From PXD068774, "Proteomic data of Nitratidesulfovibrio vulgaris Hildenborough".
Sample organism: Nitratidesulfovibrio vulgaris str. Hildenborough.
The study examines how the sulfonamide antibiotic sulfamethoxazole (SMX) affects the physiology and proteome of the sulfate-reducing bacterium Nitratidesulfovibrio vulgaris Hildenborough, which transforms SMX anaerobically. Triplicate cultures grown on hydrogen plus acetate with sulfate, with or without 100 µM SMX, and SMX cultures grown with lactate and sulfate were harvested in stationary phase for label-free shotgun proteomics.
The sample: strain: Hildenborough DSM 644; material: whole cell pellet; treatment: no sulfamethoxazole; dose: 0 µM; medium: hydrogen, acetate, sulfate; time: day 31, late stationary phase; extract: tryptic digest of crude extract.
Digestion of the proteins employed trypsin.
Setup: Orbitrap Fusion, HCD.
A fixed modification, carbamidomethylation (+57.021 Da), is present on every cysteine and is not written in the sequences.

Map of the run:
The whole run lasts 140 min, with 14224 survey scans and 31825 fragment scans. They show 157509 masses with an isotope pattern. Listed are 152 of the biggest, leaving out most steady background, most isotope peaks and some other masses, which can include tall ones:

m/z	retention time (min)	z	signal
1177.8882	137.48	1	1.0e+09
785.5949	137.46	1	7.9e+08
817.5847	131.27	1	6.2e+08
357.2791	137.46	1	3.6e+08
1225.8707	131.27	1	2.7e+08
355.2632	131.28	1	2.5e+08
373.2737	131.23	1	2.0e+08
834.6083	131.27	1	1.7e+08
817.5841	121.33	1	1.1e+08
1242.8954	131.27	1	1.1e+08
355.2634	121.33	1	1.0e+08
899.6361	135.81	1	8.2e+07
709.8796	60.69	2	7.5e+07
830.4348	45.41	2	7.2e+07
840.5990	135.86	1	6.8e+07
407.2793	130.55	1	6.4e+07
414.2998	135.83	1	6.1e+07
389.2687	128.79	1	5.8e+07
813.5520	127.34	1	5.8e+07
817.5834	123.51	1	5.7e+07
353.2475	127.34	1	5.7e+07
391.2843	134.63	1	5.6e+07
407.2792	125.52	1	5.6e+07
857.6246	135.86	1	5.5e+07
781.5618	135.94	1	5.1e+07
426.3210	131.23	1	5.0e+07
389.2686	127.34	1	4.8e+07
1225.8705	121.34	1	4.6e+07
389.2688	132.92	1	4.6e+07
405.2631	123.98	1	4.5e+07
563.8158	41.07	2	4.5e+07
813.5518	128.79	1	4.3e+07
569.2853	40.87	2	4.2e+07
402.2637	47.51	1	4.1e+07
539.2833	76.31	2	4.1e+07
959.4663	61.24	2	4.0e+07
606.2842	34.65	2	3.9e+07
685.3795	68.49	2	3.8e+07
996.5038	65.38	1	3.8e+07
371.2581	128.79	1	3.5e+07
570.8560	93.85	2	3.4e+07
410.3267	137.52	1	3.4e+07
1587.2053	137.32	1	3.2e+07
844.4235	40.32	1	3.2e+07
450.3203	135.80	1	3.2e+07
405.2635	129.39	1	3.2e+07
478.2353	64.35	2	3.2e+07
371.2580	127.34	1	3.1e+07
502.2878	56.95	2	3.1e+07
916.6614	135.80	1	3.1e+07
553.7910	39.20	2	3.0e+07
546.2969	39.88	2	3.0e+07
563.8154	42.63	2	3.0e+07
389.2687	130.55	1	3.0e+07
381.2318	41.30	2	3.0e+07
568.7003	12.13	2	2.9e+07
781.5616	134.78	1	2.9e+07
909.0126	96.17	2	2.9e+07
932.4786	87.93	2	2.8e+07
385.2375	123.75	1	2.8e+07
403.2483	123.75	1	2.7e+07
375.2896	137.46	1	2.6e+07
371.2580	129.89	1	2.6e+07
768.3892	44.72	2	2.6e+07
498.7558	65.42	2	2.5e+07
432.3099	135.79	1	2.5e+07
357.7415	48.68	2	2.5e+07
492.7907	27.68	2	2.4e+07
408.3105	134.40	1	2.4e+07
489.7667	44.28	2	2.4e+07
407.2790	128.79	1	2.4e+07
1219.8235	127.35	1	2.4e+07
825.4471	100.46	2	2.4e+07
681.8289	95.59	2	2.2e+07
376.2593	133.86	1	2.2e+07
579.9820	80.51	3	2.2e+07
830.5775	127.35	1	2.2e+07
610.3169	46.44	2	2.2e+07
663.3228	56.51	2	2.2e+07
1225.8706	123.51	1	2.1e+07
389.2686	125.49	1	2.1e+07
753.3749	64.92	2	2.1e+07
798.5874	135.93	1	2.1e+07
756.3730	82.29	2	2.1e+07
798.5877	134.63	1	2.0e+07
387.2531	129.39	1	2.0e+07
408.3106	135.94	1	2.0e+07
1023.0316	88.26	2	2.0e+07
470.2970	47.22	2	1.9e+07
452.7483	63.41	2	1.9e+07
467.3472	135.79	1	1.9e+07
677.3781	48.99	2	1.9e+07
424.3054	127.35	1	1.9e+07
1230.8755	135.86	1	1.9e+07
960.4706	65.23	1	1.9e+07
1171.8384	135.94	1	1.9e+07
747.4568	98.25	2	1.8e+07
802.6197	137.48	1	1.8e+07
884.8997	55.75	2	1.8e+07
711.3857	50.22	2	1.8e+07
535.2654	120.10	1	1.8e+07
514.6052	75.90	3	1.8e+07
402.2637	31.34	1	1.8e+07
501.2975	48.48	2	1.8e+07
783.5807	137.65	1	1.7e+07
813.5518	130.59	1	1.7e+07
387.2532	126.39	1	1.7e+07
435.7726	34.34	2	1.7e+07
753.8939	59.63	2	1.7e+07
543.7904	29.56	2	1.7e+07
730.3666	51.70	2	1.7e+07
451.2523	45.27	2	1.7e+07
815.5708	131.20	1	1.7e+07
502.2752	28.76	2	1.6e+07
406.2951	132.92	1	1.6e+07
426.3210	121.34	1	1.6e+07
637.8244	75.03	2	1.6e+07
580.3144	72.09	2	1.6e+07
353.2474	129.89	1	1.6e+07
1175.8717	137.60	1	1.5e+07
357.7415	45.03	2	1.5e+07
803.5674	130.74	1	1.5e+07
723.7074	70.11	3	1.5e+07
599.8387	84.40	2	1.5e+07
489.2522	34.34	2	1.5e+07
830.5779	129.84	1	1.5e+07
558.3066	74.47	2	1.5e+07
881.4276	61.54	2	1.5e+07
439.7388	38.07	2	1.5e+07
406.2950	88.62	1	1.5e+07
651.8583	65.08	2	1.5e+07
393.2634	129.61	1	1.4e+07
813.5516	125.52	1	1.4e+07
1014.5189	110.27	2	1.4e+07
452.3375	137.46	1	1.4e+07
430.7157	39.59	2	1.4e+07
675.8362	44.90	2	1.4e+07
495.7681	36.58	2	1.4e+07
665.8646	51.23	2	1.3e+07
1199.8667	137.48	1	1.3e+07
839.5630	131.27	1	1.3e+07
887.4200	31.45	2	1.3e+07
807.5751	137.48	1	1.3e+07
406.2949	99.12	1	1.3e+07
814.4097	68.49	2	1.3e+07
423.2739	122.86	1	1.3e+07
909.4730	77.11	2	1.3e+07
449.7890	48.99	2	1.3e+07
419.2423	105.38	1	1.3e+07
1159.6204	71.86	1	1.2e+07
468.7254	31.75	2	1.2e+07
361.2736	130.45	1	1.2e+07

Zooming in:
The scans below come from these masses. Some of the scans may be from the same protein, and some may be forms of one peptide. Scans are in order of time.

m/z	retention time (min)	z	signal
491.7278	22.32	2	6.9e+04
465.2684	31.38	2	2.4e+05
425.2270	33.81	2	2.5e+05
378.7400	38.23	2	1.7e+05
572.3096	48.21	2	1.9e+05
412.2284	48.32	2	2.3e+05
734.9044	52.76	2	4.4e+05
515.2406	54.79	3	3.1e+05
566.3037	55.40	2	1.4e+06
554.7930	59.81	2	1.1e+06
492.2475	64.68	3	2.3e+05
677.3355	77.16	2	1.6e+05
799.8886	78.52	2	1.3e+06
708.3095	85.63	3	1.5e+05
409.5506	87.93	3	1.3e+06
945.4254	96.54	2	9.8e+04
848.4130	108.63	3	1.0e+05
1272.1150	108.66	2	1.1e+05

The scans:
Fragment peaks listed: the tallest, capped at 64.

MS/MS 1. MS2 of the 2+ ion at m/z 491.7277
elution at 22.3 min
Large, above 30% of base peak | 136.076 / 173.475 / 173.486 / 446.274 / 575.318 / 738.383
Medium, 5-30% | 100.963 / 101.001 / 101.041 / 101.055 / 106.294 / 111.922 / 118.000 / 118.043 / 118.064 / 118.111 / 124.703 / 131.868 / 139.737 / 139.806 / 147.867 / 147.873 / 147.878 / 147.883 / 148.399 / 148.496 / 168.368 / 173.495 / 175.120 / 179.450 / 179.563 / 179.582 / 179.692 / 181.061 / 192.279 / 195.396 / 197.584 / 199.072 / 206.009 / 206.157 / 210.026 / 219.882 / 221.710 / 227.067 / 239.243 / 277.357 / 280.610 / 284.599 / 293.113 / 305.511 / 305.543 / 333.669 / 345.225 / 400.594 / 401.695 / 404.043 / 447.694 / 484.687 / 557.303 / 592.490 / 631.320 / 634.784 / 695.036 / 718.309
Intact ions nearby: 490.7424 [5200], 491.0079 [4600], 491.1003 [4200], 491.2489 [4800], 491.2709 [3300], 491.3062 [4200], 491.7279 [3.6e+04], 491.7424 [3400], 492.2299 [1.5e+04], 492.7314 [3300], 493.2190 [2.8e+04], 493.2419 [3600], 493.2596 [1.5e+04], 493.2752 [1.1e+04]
Top candidate: EDYETGLR
Reliability: confident, 99%
Fragment annotation: 136.08 imm Y, 446.27 y4, 575.32 y5, 738.38 y6, 345.23 y3, 557.30 y5-H2O, 227.07 b2-H2O, 175.12 y1

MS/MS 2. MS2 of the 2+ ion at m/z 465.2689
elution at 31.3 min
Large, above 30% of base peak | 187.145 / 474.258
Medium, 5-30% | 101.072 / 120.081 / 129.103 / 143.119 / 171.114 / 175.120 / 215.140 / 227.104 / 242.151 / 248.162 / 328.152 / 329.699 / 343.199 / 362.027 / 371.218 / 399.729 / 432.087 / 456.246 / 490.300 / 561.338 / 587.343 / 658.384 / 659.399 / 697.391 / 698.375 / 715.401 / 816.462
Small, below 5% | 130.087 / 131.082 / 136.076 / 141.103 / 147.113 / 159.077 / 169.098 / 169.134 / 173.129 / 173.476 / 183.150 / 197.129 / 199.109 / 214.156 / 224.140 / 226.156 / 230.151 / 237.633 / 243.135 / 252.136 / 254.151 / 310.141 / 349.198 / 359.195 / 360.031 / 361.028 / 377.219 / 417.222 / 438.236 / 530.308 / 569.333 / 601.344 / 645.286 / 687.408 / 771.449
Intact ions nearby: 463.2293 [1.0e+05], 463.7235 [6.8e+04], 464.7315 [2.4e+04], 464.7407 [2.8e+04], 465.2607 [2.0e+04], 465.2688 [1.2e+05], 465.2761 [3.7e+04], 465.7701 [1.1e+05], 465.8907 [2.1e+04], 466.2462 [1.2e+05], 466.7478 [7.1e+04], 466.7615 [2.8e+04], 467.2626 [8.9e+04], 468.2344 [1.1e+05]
Top candidate: TLQLPETK
Reliability: confident, 99%
Fragment annotation: 187.15 a2, 474.26 y4, 248.16 y2, 698.38 y6-NH3, 587.34 y5, 215.14 b2, 101.07 imm Q, 715.40 y6, 328.15 int PET, 697.39 y6-H2O, 242.15 int LQ, 227.10 int PE, 129.10 y1-H2O, 456.25 y4-H2O, 343.20 b3, 230.15 y2-H2O, 197.13 b2-H2O, 214.16 int LQ-CO, 349.20 y6-H2O²⁺, 359.20 y3-H2O, 237.63 y4²⁺, 147.11 y1, 569.33 y5-H2O, 199.11 int PE-CO, 310.14 int PET-H2O, 130.09 y1-NH3
Further peaks fit a co-eluting peptide: LGTPALTTR [z=2] - 171.11 b2, 175.12 y1, 377.22 y3, 490.30 y4, 561.34 y5, 816.46 y8

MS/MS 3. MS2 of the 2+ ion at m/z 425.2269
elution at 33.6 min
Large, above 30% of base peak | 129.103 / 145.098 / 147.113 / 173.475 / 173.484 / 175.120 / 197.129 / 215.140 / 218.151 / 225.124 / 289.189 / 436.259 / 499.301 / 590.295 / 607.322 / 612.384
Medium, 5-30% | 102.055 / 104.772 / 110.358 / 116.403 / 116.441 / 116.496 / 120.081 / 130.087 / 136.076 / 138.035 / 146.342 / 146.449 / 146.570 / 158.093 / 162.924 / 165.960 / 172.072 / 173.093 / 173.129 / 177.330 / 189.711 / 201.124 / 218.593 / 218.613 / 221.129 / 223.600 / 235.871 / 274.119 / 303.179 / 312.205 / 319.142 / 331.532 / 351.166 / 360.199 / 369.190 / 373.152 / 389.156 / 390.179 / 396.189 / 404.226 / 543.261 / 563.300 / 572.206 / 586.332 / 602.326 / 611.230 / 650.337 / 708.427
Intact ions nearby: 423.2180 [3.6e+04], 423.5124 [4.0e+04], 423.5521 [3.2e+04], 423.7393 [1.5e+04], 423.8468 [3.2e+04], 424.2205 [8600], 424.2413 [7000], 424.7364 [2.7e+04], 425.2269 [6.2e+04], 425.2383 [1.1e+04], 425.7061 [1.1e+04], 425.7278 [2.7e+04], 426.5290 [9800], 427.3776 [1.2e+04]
Top candidate: ELGNFAAK
Reliability: confident, 98%
Fragment annotation: 607.32 y6, 129.10 y1-H2O, 215.14 a2, 218.15 y2, 147.11 y1, 590.30 y6-NH3, 436.26 y4, 289.19 y3, 225.12 b2-H2O, 120.08 imm F, 319.14 int GNF, 201.12 y2-NH3, 102.06 a1, 130.09 y1-NH3, 390.18 int GNFA, 396.19 b4-H2O, 543.26 b5-H2O

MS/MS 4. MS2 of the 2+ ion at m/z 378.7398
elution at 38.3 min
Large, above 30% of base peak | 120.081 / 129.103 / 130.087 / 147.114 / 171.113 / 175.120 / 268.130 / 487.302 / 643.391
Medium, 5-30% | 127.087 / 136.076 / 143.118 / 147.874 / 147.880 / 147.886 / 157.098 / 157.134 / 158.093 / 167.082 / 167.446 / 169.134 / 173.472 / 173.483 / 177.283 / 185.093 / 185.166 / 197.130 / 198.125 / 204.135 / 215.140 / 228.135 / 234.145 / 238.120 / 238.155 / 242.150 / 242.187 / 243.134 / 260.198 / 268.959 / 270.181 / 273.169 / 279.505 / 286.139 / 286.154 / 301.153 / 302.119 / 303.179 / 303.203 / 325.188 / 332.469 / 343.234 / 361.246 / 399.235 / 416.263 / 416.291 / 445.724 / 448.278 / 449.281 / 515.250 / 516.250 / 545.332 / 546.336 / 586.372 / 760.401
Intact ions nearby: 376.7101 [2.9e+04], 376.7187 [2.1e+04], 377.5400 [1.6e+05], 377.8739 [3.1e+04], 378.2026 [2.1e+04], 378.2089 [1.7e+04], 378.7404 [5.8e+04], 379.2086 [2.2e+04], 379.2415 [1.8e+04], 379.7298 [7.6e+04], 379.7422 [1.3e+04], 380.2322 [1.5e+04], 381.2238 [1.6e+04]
Top candidate: LGVALGAR
Reliability: confident, 99%
Fragment annotation: 643.39 y7, 487.30 y5, 175.12 y1, 171.11 b2, 416.26 y4, 143.12 a2, 303.18 y3, 586.37 y6, 286.15 y3-NH3, 228.14 int GVA, 158.09 y1-NH3, 270.18 b3, 242.15 int ALG, 399.24 y4-NH3, 242.19 a3

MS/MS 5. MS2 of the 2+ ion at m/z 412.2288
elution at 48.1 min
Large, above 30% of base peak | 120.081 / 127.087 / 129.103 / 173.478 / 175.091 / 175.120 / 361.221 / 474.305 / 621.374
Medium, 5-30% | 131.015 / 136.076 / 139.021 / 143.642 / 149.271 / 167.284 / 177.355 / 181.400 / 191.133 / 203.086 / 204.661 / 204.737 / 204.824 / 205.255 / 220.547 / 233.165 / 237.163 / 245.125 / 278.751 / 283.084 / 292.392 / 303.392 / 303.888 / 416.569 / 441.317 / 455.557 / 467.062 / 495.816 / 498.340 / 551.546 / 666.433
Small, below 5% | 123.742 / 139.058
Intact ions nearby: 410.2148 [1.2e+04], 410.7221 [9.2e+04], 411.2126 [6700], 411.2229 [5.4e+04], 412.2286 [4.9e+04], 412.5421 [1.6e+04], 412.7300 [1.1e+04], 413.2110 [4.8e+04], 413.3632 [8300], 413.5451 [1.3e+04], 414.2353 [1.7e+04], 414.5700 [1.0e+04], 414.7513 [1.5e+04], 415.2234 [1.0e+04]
Top candidate: AMFIVSR
Reliability: probable, 95%
Fragment annotation: 621.37 y5, 361.22 y3, 175.12 y1, 175.09 a2, 120.08 imm F, 474.31 y4, 203.09 b2, 245.13 y2-NH3

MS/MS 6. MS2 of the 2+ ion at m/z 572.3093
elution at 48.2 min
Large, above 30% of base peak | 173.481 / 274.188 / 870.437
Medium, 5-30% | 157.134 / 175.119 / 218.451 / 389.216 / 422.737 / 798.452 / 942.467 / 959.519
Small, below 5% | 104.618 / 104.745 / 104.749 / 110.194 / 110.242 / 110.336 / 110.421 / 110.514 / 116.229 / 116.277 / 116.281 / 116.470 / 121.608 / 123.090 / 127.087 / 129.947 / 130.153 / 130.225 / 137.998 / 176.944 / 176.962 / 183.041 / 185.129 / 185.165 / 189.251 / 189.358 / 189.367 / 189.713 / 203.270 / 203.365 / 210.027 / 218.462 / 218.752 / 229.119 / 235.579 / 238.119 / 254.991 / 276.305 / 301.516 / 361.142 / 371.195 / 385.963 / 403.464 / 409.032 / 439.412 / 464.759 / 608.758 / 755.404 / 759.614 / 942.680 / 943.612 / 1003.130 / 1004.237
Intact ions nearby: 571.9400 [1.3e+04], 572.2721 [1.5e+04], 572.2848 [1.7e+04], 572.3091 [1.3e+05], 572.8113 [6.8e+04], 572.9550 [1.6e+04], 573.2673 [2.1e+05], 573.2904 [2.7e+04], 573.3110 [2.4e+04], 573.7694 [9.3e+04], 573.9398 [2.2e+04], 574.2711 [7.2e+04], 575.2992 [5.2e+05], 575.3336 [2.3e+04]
Top candidate: ALDAIRDDVR
Reliability: likely, 75%
Fragment annotation: 274.19 y2, 870.44 b8, 157.13 a2, 175.12 y1, 942.47 y8-NH3, 389.22 y3, 422.74 y7²⁺, 185.13 b2, 755.40 b7, 371.20 b4, 229.12 int LD

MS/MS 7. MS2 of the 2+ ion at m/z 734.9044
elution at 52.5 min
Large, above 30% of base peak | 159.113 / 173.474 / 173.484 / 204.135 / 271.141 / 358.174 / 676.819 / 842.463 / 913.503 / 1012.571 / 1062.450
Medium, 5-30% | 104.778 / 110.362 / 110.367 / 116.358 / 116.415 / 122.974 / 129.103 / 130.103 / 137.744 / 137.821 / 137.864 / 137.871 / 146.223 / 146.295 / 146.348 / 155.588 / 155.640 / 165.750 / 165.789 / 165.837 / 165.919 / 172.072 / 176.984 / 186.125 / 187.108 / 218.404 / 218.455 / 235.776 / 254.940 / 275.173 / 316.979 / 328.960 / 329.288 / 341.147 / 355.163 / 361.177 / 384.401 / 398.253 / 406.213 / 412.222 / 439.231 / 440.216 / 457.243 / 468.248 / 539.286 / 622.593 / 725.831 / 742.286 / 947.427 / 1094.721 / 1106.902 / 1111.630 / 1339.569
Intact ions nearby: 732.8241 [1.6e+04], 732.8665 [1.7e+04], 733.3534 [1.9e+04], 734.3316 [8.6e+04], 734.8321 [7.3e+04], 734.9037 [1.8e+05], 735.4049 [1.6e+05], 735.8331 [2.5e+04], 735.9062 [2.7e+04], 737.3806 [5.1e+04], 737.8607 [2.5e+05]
Top candidate: SVGNVVAPQEIIDK
Reliability: probable, 90%
Fragment annotation: 1012.57 y9, 842.46 y7, 913.50 y8, 159.11 a2, 358.17 b4, 271.14 int VGN, 468.25 int PQEI, 457.24 b5, 1111.63 y10, 187.11 b2, 440.22 b5-NH3, 355.16 int PQE, 129.10 y1-H2O, 341.15 b4-NH3, 539.29 b6-NH3, 439.23 b5-H2O

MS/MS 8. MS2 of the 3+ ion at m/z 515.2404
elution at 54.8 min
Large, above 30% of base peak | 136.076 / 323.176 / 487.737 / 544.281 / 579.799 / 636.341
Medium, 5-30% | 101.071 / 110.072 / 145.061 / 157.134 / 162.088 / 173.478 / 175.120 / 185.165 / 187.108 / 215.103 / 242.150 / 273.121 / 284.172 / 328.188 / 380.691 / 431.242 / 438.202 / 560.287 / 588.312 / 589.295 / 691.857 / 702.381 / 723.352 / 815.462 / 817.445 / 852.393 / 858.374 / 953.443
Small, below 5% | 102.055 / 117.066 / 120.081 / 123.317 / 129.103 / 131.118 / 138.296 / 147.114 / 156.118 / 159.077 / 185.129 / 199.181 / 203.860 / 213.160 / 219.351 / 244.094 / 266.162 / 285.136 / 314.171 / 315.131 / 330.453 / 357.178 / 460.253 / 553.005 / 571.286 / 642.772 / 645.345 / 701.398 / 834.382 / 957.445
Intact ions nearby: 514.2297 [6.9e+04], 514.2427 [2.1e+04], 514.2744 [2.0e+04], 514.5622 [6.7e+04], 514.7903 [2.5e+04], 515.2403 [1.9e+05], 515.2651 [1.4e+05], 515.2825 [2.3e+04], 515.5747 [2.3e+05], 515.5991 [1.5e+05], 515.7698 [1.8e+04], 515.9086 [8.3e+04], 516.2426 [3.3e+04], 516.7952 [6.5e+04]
Top candidate: IQDAYTEYEFHK
Reliability: confident, 99%
Fragment annotation: 136.08 imm Y, 101.07 imm Q, 953.44 y7, 723.35 y5, 852.39 y6, 560.29 y4, 110.07 imm H, 242.15 b2, 284.17 y2, 431.24 y3, 147.11 y1, 266.16 y2-H2O, 120.08 imm F, 834.38 y6-H2O, 102.06 imm E, 357.18 b3, 129.10 y1-H2O

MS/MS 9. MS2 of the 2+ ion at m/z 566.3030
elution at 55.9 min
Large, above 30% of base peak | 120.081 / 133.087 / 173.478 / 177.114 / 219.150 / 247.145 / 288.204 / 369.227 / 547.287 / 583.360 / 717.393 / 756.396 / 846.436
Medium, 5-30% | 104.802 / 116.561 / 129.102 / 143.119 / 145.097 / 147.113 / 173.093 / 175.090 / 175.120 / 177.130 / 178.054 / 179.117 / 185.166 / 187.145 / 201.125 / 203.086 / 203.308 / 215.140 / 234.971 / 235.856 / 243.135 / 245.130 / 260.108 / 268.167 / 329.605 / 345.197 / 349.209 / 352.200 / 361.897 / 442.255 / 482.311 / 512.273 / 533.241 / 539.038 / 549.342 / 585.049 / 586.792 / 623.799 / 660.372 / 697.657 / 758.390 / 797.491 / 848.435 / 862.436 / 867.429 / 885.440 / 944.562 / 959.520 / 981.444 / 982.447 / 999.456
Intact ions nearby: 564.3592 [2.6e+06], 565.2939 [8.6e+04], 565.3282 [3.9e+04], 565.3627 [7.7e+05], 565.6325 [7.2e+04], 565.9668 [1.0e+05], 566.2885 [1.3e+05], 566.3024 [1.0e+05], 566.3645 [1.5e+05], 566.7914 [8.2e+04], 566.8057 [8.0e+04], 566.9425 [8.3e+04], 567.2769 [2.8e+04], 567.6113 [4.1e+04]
Top candidate: ATLEGLGSDLR
Reliability: confident, 99%
Fragment annotation: 717.39 y7, 547.29 y5, 846.44 y8, 288.20 y2, 268.17 b3-H2O, 959.52 y9, 175.12 y1, 660.37 y6, 173.09 b2, 145.10 a2
Further peaks fit a co-eluting peptide: VFEPFYTTK [z=2] - 147.11 y1, 247.15 b2, 349.21 y3, 512.27 y4, 756.40 y6, 885.44 y7

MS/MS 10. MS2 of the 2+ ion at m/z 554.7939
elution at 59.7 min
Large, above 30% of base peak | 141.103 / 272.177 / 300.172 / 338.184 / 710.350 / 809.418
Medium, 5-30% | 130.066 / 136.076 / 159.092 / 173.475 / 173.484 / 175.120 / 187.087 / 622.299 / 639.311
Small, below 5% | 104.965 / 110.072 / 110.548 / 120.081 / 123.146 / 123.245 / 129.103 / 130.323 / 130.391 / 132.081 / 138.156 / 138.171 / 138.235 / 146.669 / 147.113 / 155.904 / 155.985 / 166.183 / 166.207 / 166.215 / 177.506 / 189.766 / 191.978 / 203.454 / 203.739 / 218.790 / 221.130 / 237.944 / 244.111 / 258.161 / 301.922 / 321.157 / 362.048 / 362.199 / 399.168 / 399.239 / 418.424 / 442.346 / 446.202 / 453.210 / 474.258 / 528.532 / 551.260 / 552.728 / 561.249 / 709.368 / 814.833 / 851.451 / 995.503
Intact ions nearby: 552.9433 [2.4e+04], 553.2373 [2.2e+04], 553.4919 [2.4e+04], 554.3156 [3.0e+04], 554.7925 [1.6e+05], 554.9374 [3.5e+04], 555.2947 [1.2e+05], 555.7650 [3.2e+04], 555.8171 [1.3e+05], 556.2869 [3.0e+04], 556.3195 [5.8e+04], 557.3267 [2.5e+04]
Top candidate: LWVASVDYR
Reliability: confident, 99%
Fragment annotation: 809.42 y7, 710.35 y6, 338.18 y2, 300.17 b2, 272.18 a2, 639.31 y5, 159.09 imm W, 175.12 y1, 136.08 imm Y, 995.50 y8, 399.24 b3, 321.16 y2-NH3, 453.21 y3

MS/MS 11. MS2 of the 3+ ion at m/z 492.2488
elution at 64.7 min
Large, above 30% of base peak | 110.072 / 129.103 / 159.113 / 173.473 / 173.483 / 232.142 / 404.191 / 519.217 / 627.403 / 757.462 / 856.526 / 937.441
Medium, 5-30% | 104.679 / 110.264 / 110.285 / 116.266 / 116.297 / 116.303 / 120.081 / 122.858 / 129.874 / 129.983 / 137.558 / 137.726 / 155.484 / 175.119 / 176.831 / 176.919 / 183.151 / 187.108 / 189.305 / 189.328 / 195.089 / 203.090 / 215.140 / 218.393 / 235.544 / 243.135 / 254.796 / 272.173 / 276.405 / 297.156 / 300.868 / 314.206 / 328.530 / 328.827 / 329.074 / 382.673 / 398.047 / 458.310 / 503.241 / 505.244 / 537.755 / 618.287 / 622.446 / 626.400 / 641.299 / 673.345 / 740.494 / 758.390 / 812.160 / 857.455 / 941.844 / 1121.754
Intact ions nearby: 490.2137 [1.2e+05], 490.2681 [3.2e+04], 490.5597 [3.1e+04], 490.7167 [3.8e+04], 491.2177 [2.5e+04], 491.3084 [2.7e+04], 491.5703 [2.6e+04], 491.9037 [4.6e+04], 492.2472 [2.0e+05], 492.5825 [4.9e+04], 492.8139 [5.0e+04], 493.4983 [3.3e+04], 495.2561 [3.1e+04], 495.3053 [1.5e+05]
Top candidate: SVLTHGYVVDGDGR
Reliability: confident, 99%
Fragment annotation: 159.11 a2, 232.14 y2, 519.22 y5, 110.07 imm H, 404.19 y4, 937.44 y9, 537.76 y10²⁺, 175.12 y1, 314.21 int VLT, 187.11 b2, 758.39 b7, 618.29 y6, 857.46 b8

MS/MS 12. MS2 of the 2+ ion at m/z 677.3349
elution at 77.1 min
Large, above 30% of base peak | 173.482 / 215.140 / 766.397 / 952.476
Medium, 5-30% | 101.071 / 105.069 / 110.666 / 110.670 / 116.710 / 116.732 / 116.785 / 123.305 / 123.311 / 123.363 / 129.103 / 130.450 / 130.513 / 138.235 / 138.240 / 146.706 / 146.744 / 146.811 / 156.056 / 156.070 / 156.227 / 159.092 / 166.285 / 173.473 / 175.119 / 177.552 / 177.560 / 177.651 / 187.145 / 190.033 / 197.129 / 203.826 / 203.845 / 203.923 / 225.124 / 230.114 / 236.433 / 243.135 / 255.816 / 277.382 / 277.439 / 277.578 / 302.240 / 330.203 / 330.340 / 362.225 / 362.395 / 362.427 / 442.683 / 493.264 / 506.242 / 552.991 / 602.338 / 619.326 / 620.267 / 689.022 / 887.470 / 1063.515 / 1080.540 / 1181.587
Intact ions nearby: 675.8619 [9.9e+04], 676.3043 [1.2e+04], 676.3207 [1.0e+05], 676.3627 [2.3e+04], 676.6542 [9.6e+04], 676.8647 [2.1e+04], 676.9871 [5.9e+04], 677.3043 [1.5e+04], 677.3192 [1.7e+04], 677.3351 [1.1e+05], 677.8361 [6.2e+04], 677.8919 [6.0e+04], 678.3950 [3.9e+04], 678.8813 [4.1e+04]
Top candidate: ATTQWFIAMER
Reliability: confident, 99%
Fragment annotation: 952.48 y7, 766.40 y6, 619.33 y5, 506.24 y4, 1080.54 y8, 175.12 y1, 1181.59 y9, 159.09 imm W, 101.07 imm Q, 1063.52 y8-NH3

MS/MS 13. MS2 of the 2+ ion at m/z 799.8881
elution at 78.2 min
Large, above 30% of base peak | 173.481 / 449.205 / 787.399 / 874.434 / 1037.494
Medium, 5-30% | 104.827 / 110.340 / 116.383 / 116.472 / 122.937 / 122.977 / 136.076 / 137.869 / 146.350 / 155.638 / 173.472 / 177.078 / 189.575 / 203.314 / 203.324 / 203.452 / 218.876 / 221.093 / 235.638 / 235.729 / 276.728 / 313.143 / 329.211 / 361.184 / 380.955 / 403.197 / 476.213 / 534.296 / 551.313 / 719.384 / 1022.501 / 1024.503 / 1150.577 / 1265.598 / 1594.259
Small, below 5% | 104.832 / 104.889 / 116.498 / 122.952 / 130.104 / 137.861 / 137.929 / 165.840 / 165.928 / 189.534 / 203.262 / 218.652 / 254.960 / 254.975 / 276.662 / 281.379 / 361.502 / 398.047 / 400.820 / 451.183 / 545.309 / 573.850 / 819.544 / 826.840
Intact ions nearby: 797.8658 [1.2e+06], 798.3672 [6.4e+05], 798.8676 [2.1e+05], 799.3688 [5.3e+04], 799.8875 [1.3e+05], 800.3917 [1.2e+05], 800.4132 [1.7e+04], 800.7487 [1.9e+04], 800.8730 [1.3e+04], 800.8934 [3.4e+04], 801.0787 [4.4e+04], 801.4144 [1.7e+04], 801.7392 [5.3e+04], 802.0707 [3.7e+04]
Top candidate: YGLDIYSPLTDEGR
Reliability: confident, 99%
Fragment annotation: 1037.49 y9, 449.21 b4, 874.43 y8, 787.40 y7, 136.08 imm Y, 1265.60 y11, 1150.58 y10, 221.09 b2, 361.18 y3, 476.21 y4

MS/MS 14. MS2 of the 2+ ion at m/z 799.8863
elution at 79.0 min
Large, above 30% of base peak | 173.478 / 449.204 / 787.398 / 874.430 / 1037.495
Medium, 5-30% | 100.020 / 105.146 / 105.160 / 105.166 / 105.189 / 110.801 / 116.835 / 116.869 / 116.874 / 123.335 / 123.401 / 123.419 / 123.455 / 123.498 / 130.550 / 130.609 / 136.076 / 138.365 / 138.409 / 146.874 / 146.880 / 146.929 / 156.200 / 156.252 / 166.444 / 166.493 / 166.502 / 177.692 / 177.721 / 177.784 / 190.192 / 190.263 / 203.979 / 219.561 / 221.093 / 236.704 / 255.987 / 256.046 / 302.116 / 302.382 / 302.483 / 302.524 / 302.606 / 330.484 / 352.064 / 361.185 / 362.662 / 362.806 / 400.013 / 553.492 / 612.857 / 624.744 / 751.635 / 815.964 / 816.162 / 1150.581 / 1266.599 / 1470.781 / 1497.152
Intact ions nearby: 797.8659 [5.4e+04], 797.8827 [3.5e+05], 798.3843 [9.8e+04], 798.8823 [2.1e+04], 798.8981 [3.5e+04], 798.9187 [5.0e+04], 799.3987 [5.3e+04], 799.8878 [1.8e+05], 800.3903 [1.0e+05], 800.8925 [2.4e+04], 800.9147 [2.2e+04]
Same precursor as scan 13. The peaks in common include scan 13's b2, b4, y3, y7, y8, y9 and y10.
Top candidate: YGLDIYSPLTDEGR
Reliability: probable, 90%
Fragment annotation: 1037.50 y9, 874.43 y8, 787.40 y7, 449.20 b4, 361.19 y3, 136.08 imm Y, 221.09 b2, 1150.58 y10

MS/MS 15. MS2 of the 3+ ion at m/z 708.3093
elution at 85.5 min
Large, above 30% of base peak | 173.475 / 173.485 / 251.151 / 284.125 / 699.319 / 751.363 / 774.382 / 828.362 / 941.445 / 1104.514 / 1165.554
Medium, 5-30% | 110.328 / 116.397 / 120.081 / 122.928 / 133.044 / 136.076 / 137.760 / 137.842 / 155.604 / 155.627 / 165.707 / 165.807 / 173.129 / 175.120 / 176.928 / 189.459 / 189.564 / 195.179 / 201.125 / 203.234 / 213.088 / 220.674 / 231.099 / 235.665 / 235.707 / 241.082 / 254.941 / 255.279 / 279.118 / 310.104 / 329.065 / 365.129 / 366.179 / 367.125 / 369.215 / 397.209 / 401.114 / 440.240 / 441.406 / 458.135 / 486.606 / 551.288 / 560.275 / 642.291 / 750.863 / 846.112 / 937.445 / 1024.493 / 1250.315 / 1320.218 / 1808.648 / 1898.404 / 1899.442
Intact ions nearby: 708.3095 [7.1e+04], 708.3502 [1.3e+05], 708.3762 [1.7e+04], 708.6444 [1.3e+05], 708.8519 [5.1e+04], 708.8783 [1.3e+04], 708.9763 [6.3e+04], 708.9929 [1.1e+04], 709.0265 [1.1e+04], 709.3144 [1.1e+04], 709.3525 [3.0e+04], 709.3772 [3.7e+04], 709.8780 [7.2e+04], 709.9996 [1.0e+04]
Top candidate: EECGFPADLYLEGSDQHR
Reliability: probable, 90%
Fragment annotation: 941.45 y8, 284.13 int PAD, 1104.51 y9, 699.32 y6, 828.36 y7, 120.08 imm F, 133.04 imm C(cam), 136.08 imm Y, 401.11 b3-H2O, 397.21 int PADL, 458.14 b4-H2O, 440.24 y3, 560.28 int PADLY, 175.12 y1, 241.08 b2-H2O, 750.86 y13²⁺, 365.13 int CGF, 642.29 y5, 231.10 a2
Further peaks fit a co-eluting peptide: LHDLYPFPEER [z=2] - 251.15 b2, 366.18 b3, 774.38 y6, 937.45 y7, 1165.55 y9

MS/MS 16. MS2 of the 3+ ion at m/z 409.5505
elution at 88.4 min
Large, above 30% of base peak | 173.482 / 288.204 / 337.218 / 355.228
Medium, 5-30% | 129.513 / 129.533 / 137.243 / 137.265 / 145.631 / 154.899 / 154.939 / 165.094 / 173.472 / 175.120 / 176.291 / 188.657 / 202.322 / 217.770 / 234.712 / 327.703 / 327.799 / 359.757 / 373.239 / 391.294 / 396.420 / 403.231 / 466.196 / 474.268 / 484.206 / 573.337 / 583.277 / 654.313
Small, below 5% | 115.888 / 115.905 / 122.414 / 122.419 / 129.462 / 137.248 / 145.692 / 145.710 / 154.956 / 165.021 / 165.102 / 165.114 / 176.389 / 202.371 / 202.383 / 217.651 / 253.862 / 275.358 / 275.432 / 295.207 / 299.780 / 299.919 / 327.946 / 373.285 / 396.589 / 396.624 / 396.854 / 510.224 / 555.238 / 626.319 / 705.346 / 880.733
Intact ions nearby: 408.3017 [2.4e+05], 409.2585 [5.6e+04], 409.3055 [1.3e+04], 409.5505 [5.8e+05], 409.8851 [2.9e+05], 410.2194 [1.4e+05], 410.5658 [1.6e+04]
Top candidate: no confident match

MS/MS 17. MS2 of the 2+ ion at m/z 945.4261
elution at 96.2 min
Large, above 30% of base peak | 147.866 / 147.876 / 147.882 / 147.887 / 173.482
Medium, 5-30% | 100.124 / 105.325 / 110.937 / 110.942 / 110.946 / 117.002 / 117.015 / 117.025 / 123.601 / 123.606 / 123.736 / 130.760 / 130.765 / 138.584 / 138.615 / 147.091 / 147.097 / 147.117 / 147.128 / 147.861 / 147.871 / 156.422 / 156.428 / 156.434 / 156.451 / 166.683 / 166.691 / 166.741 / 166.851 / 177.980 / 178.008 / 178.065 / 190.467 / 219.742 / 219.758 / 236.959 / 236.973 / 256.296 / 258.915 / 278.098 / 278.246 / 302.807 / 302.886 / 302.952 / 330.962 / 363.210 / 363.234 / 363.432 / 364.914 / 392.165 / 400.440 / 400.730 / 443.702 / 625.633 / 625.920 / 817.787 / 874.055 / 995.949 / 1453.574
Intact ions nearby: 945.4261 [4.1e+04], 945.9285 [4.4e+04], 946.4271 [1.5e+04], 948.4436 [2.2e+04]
Top candidate: unassigned

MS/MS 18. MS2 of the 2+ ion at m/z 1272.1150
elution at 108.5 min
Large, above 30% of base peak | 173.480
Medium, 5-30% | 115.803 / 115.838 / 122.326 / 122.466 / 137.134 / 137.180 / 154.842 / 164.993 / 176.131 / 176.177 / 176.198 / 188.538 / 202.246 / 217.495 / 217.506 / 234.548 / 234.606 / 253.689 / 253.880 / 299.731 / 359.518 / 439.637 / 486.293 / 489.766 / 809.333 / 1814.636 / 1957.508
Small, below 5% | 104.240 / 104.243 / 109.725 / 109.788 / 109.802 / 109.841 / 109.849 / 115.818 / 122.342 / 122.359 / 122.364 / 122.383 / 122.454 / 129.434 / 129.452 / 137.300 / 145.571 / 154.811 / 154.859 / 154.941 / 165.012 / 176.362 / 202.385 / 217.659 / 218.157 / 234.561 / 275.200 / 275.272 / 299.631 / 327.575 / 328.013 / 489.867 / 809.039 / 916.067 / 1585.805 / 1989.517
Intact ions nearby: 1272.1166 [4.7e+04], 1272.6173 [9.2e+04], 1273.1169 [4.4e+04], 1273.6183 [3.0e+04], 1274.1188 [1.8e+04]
Top candidate: LEVMDLADAPADAWTSEELPELK
Reliability: possible, 60%
Fragment annotation: 486.29 y4, 1585.81 y14

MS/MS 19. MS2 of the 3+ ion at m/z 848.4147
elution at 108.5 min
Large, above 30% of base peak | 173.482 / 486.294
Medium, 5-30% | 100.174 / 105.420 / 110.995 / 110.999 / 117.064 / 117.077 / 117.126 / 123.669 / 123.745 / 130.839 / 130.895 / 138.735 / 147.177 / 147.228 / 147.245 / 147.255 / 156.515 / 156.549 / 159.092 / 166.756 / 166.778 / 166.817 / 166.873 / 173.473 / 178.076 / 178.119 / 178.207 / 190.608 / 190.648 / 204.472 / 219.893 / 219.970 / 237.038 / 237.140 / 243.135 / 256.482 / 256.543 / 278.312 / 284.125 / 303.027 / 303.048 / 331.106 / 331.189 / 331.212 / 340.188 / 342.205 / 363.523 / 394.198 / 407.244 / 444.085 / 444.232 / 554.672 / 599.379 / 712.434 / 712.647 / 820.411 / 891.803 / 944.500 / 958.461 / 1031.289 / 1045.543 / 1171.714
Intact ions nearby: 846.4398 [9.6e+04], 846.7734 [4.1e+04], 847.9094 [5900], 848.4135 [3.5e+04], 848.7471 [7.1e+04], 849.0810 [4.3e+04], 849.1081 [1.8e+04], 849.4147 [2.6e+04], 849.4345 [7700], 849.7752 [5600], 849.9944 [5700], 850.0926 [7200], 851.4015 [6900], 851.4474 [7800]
Top candidate: LEVMDLADAPADAWTSEELPELK
Reliability: probable, 90%
Fragment annotation: 486.29 y4, 159.09 imm W, 944.50 y8, 243.14 b2, 284.13 int DAP, 1045.54 y9, 958.46 b9, 599.38 y5, 340.19 int ELP, 342.21 b3

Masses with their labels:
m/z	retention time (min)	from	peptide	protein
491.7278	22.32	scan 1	EDYETGLR	ileS
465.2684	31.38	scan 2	TLQLPETK	ileS
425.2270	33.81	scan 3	ELGNFAAK	ileS
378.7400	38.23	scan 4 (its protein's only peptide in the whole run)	LGVALGAR	gpsA (rests on one peptide)
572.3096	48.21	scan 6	ALDAIRDDVR (uncertain)	ileS, if the peptide is right
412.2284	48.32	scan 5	AMFIVSR	ileS
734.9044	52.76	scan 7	SVGNVVAPQEIIDK	ileS
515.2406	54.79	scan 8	IQDAYTEYEFHK	ileS
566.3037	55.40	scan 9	ATLEGLGSDLR	ileS
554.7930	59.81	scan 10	LWVASVDYR	ileS
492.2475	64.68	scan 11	SVLTHGYVVDGDGR	ileS
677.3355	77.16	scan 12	ATTQWFIAMER	ileS
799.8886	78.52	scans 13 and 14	YGLDIYSPLTDEGR	ileS
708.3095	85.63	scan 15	EECGFPADLYLEGSDQHR	ileS
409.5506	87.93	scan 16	unknown	-
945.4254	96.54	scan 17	unknown	-
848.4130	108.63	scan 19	LEVMDLADAPADAWTSEELPELK	ileS
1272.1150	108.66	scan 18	LEVMDLADAPADAWTSEELPELK (uncertain)	ileS, if the peptide is right

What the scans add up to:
- Scans 1, 2, 3, 5, 7, 8, 9, 10, 11, 12, 13, 14, 15 and 19: 13 peptides of Isoleucine--tRNA ligase (ileS, Q72AR5). These scans cover residues 7-14, 168-175, 339-360, 414-424, 555-572, 593-606, 611-624, 632-640, 703-714 and 855-895 of its 938 residues. Scans 6 and 18 may belong here too.